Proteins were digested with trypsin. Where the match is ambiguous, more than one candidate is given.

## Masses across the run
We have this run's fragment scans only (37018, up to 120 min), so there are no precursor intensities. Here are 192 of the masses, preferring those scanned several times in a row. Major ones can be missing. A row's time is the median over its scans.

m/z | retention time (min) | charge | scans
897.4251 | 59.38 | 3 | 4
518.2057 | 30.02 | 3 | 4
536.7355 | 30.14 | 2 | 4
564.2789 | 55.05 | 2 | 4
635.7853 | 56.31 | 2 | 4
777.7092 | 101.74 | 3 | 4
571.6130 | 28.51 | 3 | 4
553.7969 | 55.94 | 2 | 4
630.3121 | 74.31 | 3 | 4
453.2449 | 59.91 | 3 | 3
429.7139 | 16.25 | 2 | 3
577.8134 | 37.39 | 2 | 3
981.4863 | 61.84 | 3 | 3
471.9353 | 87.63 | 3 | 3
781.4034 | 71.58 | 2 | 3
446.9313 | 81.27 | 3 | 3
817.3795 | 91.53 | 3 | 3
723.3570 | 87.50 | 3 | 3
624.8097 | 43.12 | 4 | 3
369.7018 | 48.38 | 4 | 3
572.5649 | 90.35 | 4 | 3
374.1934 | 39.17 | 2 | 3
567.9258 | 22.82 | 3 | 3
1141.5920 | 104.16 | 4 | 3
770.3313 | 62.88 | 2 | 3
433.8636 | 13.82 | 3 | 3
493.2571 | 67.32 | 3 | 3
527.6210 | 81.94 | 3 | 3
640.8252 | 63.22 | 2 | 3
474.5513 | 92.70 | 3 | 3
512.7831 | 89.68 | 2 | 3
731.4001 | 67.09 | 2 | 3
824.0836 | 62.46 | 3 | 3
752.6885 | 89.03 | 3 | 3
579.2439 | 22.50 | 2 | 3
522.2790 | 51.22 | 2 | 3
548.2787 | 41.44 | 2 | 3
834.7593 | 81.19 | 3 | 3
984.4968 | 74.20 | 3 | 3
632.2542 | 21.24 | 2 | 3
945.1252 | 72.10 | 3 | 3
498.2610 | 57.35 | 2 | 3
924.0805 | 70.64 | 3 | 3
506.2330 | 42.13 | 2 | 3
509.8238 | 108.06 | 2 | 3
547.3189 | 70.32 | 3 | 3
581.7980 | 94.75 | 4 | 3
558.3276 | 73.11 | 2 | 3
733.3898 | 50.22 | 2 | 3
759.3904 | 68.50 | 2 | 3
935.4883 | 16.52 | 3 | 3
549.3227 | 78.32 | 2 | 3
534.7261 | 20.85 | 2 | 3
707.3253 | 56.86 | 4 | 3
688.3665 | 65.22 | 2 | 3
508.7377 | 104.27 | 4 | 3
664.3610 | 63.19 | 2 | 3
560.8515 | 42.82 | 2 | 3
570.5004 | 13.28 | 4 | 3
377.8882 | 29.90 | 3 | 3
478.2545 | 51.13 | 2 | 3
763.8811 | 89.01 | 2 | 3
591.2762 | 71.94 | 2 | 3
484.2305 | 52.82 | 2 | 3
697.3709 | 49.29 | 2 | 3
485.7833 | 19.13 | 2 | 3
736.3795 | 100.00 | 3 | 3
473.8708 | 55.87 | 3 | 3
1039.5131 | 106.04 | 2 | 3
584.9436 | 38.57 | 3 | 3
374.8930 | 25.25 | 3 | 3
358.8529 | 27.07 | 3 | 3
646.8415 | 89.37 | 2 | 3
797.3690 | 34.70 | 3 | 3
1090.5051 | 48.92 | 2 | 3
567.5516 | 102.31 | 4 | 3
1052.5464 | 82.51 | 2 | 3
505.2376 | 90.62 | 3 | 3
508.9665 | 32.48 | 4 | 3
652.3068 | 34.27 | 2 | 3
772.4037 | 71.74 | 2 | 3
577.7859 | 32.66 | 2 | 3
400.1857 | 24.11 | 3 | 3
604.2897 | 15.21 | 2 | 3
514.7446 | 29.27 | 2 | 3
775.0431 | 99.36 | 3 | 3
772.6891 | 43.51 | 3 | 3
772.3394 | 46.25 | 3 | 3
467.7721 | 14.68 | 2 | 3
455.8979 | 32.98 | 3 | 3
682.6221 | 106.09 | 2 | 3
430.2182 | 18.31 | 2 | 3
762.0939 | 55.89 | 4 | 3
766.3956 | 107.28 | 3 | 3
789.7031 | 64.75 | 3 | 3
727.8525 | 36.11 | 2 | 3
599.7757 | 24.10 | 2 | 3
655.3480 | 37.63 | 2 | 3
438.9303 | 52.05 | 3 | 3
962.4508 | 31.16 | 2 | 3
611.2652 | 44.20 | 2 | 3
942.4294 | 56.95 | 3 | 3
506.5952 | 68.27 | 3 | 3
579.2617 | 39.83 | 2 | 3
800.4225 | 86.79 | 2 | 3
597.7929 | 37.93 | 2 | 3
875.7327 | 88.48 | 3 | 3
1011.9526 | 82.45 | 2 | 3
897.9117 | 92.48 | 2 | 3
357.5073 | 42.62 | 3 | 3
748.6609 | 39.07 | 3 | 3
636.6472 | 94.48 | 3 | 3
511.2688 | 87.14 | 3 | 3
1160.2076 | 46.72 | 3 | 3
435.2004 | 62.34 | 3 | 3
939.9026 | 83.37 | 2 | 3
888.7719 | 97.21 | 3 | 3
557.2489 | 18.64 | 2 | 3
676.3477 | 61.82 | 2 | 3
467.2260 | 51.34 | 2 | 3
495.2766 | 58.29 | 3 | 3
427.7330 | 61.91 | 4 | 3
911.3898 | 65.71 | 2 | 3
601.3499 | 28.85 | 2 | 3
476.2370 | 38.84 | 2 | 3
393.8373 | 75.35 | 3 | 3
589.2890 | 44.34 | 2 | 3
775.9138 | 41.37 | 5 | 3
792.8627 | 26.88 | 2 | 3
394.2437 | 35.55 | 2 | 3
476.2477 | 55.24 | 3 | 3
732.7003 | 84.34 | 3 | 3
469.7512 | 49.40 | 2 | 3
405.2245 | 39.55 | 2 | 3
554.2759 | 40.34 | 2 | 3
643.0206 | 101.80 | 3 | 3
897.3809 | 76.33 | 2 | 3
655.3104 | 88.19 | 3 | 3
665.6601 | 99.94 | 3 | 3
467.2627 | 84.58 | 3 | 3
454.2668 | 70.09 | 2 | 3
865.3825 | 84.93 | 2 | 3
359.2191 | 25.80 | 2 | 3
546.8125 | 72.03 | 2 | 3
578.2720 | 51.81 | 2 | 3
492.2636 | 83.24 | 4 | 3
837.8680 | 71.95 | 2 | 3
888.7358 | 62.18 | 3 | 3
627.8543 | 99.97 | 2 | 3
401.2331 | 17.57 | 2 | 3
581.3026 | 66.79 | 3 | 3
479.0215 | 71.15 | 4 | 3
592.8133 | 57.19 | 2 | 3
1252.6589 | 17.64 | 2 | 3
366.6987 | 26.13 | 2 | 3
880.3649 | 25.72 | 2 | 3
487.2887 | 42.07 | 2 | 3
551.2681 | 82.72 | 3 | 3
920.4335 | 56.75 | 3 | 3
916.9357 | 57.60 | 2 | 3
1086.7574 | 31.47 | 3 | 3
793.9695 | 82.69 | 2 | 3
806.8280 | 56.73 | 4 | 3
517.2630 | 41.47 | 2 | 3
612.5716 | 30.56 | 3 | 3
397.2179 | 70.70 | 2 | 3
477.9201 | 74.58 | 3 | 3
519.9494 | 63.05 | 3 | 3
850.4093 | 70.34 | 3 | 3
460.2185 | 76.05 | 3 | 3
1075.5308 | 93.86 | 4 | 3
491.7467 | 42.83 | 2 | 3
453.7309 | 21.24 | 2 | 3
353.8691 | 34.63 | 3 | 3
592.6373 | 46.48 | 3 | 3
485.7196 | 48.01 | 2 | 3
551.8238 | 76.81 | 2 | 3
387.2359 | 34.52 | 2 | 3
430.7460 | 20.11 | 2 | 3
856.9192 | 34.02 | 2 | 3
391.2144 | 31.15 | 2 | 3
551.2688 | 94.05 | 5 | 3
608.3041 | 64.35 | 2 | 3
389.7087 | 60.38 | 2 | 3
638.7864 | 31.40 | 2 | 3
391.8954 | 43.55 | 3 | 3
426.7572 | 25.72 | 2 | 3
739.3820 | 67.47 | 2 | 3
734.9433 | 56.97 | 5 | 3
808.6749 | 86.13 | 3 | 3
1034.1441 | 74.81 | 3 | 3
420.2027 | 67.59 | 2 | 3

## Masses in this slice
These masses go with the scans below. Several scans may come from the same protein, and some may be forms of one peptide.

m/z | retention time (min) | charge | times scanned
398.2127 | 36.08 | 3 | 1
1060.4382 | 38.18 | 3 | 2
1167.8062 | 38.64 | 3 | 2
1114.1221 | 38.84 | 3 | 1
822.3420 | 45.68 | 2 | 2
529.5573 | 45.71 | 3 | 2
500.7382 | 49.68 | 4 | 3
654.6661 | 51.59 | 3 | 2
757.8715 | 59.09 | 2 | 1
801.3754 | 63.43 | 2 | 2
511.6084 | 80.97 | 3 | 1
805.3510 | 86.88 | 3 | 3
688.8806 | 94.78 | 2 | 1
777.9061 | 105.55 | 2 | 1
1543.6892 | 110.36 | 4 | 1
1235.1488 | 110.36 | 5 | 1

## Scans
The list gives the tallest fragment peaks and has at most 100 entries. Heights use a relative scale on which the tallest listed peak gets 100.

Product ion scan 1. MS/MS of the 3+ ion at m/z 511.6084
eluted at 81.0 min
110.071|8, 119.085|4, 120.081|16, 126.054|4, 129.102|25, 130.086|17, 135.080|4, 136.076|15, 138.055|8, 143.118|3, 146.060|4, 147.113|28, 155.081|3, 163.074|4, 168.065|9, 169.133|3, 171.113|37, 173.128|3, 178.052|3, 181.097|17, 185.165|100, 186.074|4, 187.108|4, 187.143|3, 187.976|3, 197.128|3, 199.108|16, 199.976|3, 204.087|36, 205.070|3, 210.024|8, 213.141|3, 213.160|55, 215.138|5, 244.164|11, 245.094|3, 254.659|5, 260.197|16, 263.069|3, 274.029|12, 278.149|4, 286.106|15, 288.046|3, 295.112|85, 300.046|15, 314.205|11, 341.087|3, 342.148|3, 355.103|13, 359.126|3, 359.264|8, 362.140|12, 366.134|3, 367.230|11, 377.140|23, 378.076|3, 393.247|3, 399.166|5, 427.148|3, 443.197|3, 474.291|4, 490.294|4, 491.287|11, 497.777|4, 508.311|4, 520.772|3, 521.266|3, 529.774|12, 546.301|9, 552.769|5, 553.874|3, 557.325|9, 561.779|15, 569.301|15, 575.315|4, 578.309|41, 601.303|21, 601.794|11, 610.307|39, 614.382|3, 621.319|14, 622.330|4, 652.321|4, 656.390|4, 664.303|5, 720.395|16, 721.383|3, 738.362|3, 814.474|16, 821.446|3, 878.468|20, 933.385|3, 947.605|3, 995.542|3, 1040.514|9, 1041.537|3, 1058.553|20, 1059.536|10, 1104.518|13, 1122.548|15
Suggested sequence: VLTPPM(ox)GTVM(ox)DVLK (99%)
Fragment ions:
  147.113 y1
  260.197 y2
  359.264 y3
  474.291 y4
  621.319 y5
  720.395 y6
  821.446 y7
  878.468 y8
  1122.548 y10
  561.779 y10++
  610.307 y11++
  213.160 b2
  314.205 b3
  508.311 b5
  1059.536 b10
  129.102 y1-H2O
  130.086 y1-NH3
  557.325 y5-CH4SO
  1058.553 y10-CH4SO
  552.769 y10-H2O++
  578.309 y11-CH4SO++
  601.303 y11-H2O++
  601.794 y11-NH3++
  652.321 y12-NH3++
  393.247 b4-H2O
  490.294 b5-H2O
  185.165 a2
  342.148 int. PPM(ox)
  362.140 int. VM(ox)D
  399.166 int. PPM(ox)G
  443.197 int. TPPM(ox)

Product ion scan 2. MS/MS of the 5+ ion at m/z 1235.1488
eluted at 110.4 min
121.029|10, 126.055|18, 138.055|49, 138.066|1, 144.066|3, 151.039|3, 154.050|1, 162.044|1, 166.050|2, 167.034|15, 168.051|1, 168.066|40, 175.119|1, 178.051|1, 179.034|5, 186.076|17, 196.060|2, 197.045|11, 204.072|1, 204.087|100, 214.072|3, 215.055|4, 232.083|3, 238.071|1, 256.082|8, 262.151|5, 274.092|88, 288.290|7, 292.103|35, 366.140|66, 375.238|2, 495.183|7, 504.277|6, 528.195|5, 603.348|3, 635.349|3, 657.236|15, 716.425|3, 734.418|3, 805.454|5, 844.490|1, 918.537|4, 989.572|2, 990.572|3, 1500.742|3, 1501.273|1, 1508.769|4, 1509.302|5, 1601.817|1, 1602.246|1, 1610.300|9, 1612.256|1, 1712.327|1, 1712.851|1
Suggested sequence: VVHAVEVALATFNAESNGSYLQLVEISR carrying about 3155 Da of N-glycan of unsettled composition (90%)
Protein: Alpha-2-HS-glycoprotein (AHSG, P12763, Bos taurus), a common contaminant
Fragment ions:
  175.119 y1
  262.151 y2
  375.238 y3
  504.277 y4
  603.348 y5
  716.425 y6
  844.490 y7
  635.349 b6
  734.418 b7
  805.454 b8
  918.537 b9
  989.572 b10
  138.055 ox HexNAc fragment
  144.066 ox HexNAc fragment
  168.066 ox HexNAc-2H2O
  186.076 ox HexNAc-H2O
  204.087 ox HexNAc
  274.092 ox NeuAc-H2O
  292.103 ox NeuAc
  366.140 ox HexHexNAc
  528.195 ox Hex2HexNAc
  657.236 ox HexHexNAcNeuAc
  1508.769 Y0++
  1610.300 Y1++
  990.572 b10 iso1

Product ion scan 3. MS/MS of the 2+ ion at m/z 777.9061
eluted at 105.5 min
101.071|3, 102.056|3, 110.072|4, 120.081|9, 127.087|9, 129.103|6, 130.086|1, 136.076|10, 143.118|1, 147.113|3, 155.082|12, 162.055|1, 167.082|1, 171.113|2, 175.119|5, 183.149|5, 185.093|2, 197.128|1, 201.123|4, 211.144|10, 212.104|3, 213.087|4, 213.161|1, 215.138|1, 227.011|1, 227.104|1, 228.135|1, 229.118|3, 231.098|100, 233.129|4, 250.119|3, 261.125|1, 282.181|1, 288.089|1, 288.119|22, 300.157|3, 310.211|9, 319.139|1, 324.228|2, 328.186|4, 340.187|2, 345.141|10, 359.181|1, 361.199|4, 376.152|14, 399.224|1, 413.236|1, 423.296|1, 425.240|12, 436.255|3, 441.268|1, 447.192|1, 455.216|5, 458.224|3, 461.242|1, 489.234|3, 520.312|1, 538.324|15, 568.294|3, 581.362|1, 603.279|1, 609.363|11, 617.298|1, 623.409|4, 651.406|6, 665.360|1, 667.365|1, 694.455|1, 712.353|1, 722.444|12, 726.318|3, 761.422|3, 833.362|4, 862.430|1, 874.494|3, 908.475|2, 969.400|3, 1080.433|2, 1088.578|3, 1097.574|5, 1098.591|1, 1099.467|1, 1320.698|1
Suggested sequence: LPIVDIAPYDIGGPD (99%)
Fragment ions:
  231.098 y2
  288.119 y3
  345.141 y4
  458.224 y5
  833.362 y8
  211.144 b2
  324.228 b3
  423.296 b4
  538.324 b5
  651.406 b6
  722.444 b7
  1097.574 b10
  213.087 y2-H2O
  520.312 b5-H2O
  183.149 a2
  623.409 a6
  127.087 int. GP-CO
  143.118 int. IG-CO
  155.082 int. GP
  171.113 int. IG
  201.123 int. DI-CO
  212.104 int. GGP
  213.161 int. IV
  228.135 int. IGG
  229.118 int. DI
  233.129 int. PY-CO
  261.125 int. PY
  282.181 int. IAP
  300.157 int. DIA
  310.211 int. PIV
  328.186 int. IVD
  376.152 int. PYD
  399.224 int. VDIA
  425.240 int. PIVD
  441.268 int. IVDI
  489.234 int. PYDI
  603.279 int. PYDIGG
  609.363 int. PIVDIA
  136.076 imm Y

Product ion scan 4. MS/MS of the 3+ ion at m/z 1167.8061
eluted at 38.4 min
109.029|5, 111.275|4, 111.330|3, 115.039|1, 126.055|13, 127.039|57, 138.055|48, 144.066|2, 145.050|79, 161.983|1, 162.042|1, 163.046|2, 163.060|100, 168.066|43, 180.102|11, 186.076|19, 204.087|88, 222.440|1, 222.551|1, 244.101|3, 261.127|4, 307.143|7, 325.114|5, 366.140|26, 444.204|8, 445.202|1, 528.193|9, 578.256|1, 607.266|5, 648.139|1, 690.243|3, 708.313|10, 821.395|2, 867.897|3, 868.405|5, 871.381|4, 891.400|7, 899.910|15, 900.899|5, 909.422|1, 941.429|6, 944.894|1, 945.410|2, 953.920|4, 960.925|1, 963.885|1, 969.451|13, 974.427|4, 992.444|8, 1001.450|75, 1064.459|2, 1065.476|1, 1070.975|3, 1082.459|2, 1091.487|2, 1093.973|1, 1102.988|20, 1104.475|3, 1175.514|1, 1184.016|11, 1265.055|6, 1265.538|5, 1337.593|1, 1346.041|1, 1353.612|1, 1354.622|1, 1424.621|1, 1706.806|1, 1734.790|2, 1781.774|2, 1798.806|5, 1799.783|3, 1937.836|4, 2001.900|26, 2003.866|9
Suggested sequence: LM(ox)STEASQN(HexNAc2Hex8)ITYHC(cam)K (90%)
Fragment ions:
  307.143 y2
  444.204 y3
  607.266 y4
  708.313 y5
  821.395 y6
  261.127 b2
  578.256 b5
  1091.487 b10
  1175.514 b11-NH3
  1337.593 b12-H2O
  138.055 ox HexNAc fragment
  144.066 ox HexNAc fragment
  168.066 ox HexNAc-2H2O
  186.076 ox HexNAc-H2O
  204.087 ox HexNAc
  366.140 ox HexHexNAc
  528.193 ox Hex2HexNAc
  899.910 Y0++
  1001.450 Y1++
  1102.988 Y2++
  1184.016 Y3++
  1265.055 Y4++
  1798.806 Y0
  2001.900 Y1

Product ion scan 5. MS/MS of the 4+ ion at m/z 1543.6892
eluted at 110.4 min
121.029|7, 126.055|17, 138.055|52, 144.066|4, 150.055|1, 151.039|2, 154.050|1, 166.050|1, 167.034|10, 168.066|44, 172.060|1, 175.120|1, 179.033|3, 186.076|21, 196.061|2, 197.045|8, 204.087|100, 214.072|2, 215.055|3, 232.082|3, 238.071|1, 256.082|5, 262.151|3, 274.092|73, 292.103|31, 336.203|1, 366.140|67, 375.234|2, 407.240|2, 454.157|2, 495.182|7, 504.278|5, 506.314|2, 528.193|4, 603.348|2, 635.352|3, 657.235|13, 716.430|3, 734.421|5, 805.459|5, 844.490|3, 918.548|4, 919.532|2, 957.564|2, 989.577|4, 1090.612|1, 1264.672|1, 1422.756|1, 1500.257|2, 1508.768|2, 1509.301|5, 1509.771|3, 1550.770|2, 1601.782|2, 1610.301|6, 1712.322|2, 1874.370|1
Suggested sequence: not identified

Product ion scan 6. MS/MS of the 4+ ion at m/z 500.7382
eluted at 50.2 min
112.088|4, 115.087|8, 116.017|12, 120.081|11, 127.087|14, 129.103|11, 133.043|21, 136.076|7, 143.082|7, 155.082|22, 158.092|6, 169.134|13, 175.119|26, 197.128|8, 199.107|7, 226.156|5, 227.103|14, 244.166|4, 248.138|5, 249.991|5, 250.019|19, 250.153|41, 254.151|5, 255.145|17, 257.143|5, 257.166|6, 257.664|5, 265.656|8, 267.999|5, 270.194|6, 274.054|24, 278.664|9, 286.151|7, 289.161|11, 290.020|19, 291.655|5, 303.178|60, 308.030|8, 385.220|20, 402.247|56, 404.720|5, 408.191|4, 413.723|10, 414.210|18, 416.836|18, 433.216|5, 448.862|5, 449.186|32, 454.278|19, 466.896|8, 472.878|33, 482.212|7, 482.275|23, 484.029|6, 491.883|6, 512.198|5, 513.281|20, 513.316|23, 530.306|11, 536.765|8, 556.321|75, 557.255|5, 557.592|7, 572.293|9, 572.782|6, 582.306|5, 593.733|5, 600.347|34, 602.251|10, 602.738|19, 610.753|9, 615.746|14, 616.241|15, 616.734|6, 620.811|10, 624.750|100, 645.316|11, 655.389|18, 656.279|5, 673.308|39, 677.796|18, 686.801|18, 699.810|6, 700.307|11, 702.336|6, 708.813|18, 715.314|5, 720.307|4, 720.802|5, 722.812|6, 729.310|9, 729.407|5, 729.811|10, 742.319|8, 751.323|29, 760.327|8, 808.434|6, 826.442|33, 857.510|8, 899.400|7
Suggested sequence: none found

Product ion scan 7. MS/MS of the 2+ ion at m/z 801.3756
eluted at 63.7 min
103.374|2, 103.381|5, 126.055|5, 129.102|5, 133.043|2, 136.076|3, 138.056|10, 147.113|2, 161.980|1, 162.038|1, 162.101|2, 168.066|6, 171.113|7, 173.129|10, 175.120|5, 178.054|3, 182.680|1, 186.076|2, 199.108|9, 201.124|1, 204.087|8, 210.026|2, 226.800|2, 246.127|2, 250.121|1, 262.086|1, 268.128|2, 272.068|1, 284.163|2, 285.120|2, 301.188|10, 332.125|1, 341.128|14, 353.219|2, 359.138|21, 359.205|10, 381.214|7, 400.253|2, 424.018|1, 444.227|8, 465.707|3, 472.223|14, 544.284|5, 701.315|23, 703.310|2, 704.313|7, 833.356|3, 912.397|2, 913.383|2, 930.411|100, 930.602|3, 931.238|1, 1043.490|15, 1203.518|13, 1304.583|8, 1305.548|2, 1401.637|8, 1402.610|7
Suggested sequence: SLPTC(cam)LPEC(cam)GQPSR (99%)
Fragment ions:
  175.120 y1
  359.205 y3
  544.284 y5
  704.313 y6
  833.356 y7
  930.411 y8
  465.707 y8++
  1043.490 y9
  1203.518 y10
  1304.583 y11
  1401.637 y12
  701.315 y12++
  201.124 b2
  912.397 y8-H2O
  913.383 y8-NH3
  381.214 b4-H2O
  173.129 a2
  171.113 int. PT-CO
  199.108 int. PT
  262.086 int. TC(cam)
  341.128 int. PTC(cam)-H2O
  359.138 int. PTC(cam)
  472.223 int. LPTC(cam)
  133.043 imm C(cam)

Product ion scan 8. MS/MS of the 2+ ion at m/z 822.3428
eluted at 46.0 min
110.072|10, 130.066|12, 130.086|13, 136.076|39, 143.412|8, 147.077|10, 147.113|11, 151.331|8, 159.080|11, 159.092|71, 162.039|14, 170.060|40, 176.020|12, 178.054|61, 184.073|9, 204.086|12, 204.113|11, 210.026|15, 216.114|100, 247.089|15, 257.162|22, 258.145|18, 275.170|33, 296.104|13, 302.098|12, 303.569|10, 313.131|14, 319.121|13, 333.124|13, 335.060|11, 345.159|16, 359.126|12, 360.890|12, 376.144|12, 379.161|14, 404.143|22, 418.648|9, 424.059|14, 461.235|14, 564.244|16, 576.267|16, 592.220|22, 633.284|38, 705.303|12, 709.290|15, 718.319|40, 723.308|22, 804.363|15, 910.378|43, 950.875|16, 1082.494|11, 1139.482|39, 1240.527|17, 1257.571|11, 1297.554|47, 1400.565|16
Suggested sequence: WC(cam)GTTQNYD(cam)ADQK (70%)
Fragment ions:
  147.113 y1
  275.170 y2
  461.235 y4
  633.284 y5
  910.378 y7
  1139.482 y9
  1240.527 y10
  1297.554 y11
  404.143 b3
  130.086 y1-NH3
  257.162 y2-H2O
  258.145 y2-NH3
  319.121 a2
  376.144 a3
  136.076 imm Y
  159.092 imm W

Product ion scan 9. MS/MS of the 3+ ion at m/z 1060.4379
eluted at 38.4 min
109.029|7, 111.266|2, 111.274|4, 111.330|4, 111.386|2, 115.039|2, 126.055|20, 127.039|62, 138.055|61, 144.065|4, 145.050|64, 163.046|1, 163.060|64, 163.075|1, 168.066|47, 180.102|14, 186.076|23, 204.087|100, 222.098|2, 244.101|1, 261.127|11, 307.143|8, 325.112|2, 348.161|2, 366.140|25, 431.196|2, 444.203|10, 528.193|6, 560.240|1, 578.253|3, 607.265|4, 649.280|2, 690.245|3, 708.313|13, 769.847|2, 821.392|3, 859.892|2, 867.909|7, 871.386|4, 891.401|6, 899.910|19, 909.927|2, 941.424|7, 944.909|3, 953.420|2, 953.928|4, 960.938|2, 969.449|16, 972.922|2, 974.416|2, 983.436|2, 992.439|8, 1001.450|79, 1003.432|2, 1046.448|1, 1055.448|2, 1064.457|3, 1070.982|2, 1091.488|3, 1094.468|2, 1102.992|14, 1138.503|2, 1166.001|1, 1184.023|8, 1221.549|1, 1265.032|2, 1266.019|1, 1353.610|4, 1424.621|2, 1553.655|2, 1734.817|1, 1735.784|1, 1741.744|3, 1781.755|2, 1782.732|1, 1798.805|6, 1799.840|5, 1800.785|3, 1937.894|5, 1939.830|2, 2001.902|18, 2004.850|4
Suggested sequence: LM(ox)STEASQN(HexNAc2Hex6)ITYHC(cam)K via the M+2 peak (90%)
Fragment ions:
  307.143 y2
  444.203 y3
  607.265 y4
  708.313 y5
  821.392 y6
  1221.549 y10
  769.847 y13++
  261.127 b2
  348.161 b3
  578.253 b5
  649.280 b6
  1091.488 b10
  431.196 b4-H2O
  560.240 b5-H2O
  138.055 ox HexNAc fragment
  144.065 ox HexNAc fragment
  168.066 ox HexNAc-2H2O
  186.076 ox HexNAc-H2O
  204.087 ox HexNAc
  366.140 ox HexHexNAc
  528.193 ox Hex2HexNAc
  899.910 Y0++
  1001.450 Y1++
  1102.992 Y2++
  1184.023 Y3++
  1265.032 Y4++
  1798.805 Y0
  2001.902 Y1

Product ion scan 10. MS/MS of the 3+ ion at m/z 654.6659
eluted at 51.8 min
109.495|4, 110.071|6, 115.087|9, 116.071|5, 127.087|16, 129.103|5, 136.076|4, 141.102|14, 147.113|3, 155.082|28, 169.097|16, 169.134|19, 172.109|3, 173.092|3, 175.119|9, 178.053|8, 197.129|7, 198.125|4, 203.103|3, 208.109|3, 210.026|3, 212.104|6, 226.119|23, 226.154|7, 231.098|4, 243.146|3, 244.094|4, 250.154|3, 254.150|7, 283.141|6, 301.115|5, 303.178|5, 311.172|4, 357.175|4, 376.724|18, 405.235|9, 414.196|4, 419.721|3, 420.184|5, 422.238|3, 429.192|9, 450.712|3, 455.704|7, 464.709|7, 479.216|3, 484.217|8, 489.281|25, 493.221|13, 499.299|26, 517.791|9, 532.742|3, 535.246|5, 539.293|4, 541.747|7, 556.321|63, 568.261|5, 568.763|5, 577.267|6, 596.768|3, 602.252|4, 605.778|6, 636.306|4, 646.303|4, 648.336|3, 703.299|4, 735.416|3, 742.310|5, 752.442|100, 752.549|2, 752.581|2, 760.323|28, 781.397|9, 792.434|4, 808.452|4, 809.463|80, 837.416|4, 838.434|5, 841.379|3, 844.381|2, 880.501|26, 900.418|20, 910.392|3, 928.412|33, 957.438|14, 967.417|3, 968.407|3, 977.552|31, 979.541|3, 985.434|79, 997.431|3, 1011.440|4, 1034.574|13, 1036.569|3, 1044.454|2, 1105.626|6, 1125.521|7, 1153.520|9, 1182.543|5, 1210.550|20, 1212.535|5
Suggested sequence: SGDRGETGPAGPAGPVGPVGAR (99%)
Fragment ions:
  175.119 y1
  303.178 y3
  499.299 y5
  250.154 y5++
  556.321 y6
  752.442 y8
  376.724 y8++
  809.463 y9
  405.235 y9++
  880.501 y10
  977.552 y11
  489.281 y11++
  1034.574 y12
  517.791 y12++
  602.252 b6
  703.299 b7
  760.323 b8
  429.192 b9++
  928.412 b10
  464.709 b10++
  985.434 b11
  493.221 b11++
  541.747 b12++
  1153.520 b13
  577.267 b13++
  1210.550 b14
  605.778 b14++
  539.293 y6-NH3
  735.416 y8-NH3
  792.434 y9-NH3
  742.310 b8-H2O
  420.184 b9-H2O++
  455.704 b10-H2O++
  967.417 b11-H2O
  968.407 b11-NH3
  484.217 b11-H2O++
  532.742 b12-H2O++
  568.261 b13-H2O++
  596.768 b14-H2O++
  900.418 a10
  957.438 a11
  1182.543 a14
  127.087 int. GP-CO
  141.102 int. PA-CO
  155.082 int. GP
  169.097 int. PA
  169.134 int. PV-CO
  197.129 int. PV
  203.103 int. ET-CO
  226.119 int. GPA
  231.098 int. ET
  254.150 int. GPV
  283.141 int. GPAG
  311.172 int. GPVG
  422.238 int. PAGPV
  568.763 b13-H2O++ iso1

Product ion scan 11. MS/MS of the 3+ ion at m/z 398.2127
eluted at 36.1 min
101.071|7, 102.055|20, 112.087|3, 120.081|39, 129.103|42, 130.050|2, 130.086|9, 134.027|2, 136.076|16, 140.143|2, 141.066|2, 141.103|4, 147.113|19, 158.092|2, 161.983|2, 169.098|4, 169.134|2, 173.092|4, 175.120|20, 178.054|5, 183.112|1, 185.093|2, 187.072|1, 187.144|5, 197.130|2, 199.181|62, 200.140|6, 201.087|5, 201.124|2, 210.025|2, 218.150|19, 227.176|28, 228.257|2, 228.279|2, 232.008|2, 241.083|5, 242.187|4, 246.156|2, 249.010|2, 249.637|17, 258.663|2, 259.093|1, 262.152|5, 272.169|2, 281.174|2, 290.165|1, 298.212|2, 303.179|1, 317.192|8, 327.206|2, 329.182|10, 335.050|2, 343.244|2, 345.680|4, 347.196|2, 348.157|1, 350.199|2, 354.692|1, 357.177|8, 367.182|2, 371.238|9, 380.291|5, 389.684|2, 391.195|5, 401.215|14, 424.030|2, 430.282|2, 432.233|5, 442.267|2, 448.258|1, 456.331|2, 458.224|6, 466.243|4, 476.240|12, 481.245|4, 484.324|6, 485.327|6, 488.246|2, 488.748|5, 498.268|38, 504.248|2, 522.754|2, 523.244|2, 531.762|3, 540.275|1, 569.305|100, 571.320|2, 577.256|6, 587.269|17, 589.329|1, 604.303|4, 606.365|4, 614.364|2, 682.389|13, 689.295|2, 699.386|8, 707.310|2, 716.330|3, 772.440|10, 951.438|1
Suggested sequence: LKAEFQEEAK (99%)
Fragment ions:
  147.113 y1
  218.150 y2
  347.196 y3
  476.240 y4
  604.303 y5
  951.438 y8
  540.275 y9++
  242.187 b2
  442.267 b4
  589.329 b5
  488.246 b8++
  129.103 y1-H2O
  130.086 y1-NH3
  200.140 y2-H2O
  201.124 y2-NH3
  329.182 y3-H2O
  458.224 y4-H2O
  587.269 y5-NH3
  367.182 y6-H2O++
  531.762 y9-NH3++
  571.320 b5-H2O
  699.386 b6-H2O
  350.199 b6-H2O++
  348.157 int. AEF
  101.071 imm Q
  102.055 imm E
  120.081 imm F

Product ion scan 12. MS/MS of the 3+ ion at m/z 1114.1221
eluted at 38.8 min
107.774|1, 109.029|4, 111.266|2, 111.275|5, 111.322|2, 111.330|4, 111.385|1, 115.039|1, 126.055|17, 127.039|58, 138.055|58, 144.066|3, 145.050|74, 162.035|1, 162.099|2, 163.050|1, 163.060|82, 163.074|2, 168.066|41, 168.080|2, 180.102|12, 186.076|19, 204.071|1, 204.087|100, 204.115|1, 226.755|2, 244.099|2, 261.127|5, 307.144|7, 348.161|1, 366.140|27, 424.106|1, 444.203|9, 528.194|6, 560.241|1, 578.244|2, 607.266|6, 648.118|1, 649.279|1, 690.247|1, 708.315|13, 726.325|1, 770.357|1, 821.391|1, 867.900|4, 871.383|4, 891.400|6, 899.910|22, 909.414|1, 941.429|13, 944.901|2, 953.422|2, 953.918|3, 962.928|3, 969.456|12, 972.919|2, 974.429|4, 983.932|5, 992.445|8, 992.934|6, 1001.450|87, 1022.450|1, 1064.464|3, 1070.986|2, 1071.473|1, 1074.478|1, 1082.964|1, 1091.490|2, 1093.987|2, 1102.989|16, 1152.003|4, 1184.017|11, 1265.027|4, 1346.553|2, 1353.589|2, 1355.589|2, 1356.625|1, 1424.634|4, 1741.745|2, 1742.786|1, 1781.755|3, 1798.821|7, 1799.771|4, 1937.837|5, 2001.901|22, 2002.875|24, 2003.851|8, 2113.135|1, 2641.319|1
Suggested sequence: LM(ox)STEASQNITYHC(cam)K plus an N-glycan near 1541 Da; its composition is open, taking the precursor as the M+1 isotope peak (90%)
Fragment ions:
  307.144 y2
  444.203 y3
  607.266 y4
  708.315 y5
  821.391 y6
  726.325 y12++
  261.127 b2
  348.161 b3
  578.244 b5
  649.279 b6
  1091.490 b10
  1355.589 b12
  560.241 b5-H2O
  1074.478 b10-NH3
  138.055 ox HexNAc fragment
  144.066 ox HexNAc fragment
  168.066 ox HexNAc-2H2O
  186.076 ox HexNAc-H2O
  204.087 ox HexNAc
  366.140 ox HexHexNAc
  528.194 ox Hex2HexNAc
  899.910 Y0++
  1001.450 Y1++
  1102.989 Y2++
  1184.017 Y3++
  1265.027 Y4++
  1798.821 Y0
  2001.901 Y1

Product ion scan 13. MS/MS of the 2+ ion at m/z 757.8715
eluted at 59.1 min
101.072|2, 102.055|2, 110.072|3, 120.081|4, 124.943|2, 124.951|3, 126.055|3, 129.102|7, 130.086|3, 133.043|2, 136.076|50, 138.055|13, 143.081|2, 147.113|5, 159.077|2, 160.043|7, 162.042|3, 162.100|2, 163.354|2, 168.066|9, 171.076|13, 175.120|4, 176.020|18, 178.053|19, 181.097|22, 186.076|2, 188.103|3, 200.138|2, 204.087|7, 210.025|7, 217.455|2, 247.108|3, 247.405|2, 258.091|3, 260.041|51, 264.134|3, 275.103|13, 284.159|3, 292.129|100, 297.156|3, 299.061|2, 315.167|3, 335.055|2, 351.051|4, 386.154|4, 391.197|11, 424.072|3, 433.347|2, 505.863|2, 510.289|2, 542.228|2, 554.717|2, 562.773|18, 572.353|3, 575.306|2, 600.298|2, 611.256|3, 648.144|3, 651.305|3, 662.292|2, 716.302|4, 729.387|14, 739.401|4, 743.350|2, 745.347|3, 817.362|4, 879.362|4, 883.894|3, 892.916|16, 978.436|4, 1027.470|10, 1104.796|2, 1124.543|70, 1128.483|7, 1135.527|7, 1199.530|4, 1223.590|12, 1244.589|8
Suggested sequence: YQVPC(cam)QTQTYVK (85%)
Fragment ions:
  147.113 y1
  510.289 y4
  739.401 y6
  1027.470 y8
  1124.543 y9
  562.773 y9++
  1223.590 y10
  292.129 b2
  391.197 b3
  129.102 y1-H2O
  130.086 y1-NH3
  275.103 b2-NH3
  264.134 a2
  258.091 int. PC(cam)
  716.302 int. PC(cam)QTQT
  101.072 imm Q
  133.043 imm C(cam)
  136.076 imm Y

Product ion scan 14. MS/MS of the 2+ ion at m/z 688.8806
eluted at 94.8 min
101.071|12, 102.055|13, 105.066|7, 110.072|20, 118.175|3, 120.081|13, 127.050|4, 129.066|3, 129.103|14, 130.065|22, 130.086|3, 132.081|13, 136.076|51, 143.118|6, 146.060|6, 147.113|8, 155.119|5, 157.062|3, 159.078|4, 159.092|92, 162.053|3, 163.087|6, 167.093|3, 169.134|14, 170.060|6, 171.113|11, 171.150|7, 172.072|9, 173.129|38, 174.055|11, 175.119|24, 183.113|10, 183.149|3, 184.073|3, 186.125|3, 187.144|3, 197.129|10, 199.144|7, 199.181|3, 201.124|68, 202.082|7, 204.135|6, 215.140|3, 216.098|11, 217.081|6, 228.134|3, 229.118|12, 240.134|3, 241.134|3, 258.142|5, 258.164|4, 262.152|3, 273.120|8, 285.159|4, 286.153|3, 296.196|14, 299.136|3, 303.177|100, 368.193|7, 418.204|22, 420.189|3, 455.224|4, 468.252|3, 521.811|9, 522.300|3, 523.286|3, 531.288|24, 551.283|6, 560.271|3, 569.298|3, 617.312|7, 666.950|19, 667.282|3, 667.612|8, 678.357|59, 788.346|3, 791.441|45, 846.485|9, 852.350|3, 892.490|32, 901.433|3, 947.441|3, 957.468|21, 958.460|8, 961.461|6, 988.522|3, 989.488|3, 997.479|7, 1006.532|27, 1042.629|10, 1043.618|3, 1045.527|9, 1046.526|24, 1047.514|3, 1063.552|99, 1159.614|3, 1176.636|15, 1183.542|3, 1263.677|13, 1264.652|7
Suggested sequence: LSIGNTLFIDQR (99%)
Fragment ions:
  175.119 y1
  303.177 y2
  418.204 y3
  531.288 y4
  678.357 y5
  791.441 y6
  892.490 y7
  1006.532 y8
  1063.552 y9
  1176.636 y10
  1263.677 y11
  201.124 b2
  286.153 y2-NH3
  988.522 y8-H2O
  1046.526 y9-NH3
  1159.614 y10-NH3
  183.113 b2-H2O
  296.196 b3-H2O
  569.298 b6-NH3
  173.129 a2
  143.118 int. IG-CO
  171.113 int. IG
  172.072 int. GN
  187.144 int. TL-CO
  197.129 int. TL-H2O
  215.140 int. TL
  216.098 int. NT
  229.118 int. ID
  273.120 int. GNT
  101.071 imm Q
  120.081 imm F

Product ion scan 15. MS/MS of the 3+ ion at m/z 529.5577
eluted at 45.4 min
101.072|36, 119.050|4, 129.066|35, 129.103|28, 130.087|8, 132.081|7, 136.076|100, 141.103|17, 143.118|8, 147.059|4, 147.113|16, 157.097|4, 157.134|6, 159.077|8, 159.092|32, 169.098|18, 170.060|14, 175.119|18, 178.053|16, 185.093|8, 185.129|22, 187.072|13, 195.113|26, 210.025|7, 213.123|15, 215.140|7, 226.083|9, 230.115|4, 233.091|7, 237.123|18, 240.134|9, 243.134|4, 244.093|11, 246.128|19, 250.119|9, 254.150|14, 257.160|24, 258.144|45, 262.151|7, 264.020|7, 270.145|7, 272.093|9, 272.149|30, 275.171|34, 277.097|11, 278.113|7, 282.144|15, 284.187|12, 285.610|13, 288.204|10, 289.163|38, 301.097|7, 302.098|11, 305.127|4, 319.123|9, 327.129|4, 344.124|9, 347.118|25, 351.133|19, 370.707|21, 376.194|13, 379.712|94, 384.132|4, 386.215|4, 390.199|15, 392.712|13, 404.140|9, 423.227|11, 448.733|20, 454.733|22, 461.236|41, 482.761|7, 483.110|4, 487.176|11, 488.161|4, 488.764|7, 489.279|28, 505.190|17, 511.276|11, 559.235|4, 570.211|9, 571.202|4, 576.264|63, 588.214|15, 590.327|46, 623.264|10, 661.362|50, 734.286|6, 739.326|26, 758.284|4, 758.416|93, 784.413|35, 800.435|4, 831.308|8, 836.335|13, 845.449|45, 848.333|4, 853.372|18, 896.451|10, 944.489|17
Suggested sequence: WC(cam)GTTQNYDADQK (99%)
Fragment ions:
  147.113 y1
  275.171 y2
  390.199 y3
  461.236 y4
  576.264 y5
  739.326 y6
  853.372 y7
  347.118 b2
  404.140 b3
  505.190 b4
  848.333 b7
  129.103 y1-H2O
  130.087 y1-NH3
  257.160 y2-H2O
  258.144 y2-NH3
  559.235 y5-NH3
  487.176 b4-H2O
  831.308 b7-NH3
  319.123 a2
  302.098 int. DAD
  101.072 imm Q
  136.076 imm Y
  159.092 imm W

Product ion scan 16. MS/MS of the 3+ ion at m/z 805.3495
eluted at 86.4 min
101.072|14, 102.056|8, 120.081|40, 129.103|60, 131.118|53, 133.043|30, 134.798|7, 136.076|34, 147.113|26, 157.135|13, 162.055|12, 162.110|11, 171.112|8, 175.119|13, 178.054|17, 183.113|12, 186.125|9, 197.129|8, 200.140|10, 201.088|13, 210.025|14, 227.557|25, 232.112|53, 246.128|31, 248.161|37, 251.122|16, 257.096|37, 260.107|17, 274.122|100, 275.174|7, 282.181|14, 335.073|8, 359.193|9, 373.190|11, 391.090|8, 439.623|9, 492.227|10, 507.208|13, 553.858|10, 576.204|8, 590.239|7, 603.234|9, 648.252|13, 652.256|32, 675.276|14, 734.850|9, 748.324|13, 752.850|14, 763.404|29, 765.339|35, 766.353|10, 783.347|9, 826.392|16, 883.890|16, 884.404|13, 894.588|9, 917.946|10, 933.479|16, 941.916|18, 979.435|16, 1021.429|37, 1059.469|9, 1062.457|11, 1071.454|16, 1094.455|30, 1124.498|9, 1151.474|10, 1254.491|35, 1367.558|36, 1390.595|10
Suggested sequence: IC(cam)VC(cam)DN(deam)GKVLC(cam)DDVIC(cam)DETK (90%)
Fragment ions:
  147.113 y1
  248.161 y2
  492.227 y4
  652.256 y5
  765.339 y6
  979.435 y8
  1094.455 y9
  1254.491 y10
  1367.558 y11
  826.392 y14++
  883.890 y15++
  1021.429 y17++
  274.122 b2
  373.190 b3
  648.252 b5
  129.103 y1-H2O
  359.193 y3-H2O
  748.324 y6-NH3
  675.276 y11-H2O++
  1062.457 y18-NH3++
  246.128 a2
  391.090 int. C(cam)DN(deam)
  102.056 imm E
  133.043 imm C(cam)

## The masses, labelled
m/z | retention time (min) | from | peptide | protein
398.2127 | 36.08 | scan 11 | LKAEFQEEAK | -
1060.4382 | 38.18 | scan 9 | LM(ox)STEASQN(HexNAc2Hex6)ITYHC(cam)K via the M+2 peak | -
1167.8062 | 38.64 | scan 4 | LM(ox)STEASQN(HexNAc2Hex8)ITYHC(cam)K | -
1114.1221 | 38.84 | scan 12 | LM(ox)STEASQNITYHC(cam)K plus an N-glycan near 1541 Da; its composition is open, taking the precursor as the M+1 isotope peak | -
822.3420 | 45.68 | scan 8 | WC(cam)GTTQNYD(cam)ADQK (uncertain) | -
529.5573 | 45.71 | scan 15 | WC(cam)GTTQNYDADQK | -
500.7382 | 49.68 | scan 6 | unlabelled | -
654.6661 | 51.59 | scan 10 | SGDRGETGPAGPAGPVGPVGAR | -
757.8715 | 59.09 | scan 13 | YQVPC(cam)QTQTYVK | -
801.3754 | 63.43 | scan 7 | SLPTC(cam)LPEC(cam)GQPSR | -
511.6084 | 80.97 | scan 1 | VLTPPM(ox)GTVM(ox)DVLK | -
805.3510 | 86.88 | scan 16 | IC(cam)VC(cam)DN(deam)GKVLC(cam)DDVIC(cam)DETK | -
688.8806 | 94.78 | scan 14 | LSIGNTLFIDQR | -
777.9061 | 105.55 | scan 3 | LPIVDIAPYDIGGPD | -
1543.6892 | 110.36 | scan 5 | unlabelled | -
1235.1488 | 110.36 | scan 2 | VVHAVEVALATFNAESNGSYLQLVEISR, glycosylated (about 3155 Da of glycan, composition uncertain) | AHSG of Bos taurus, a contaminant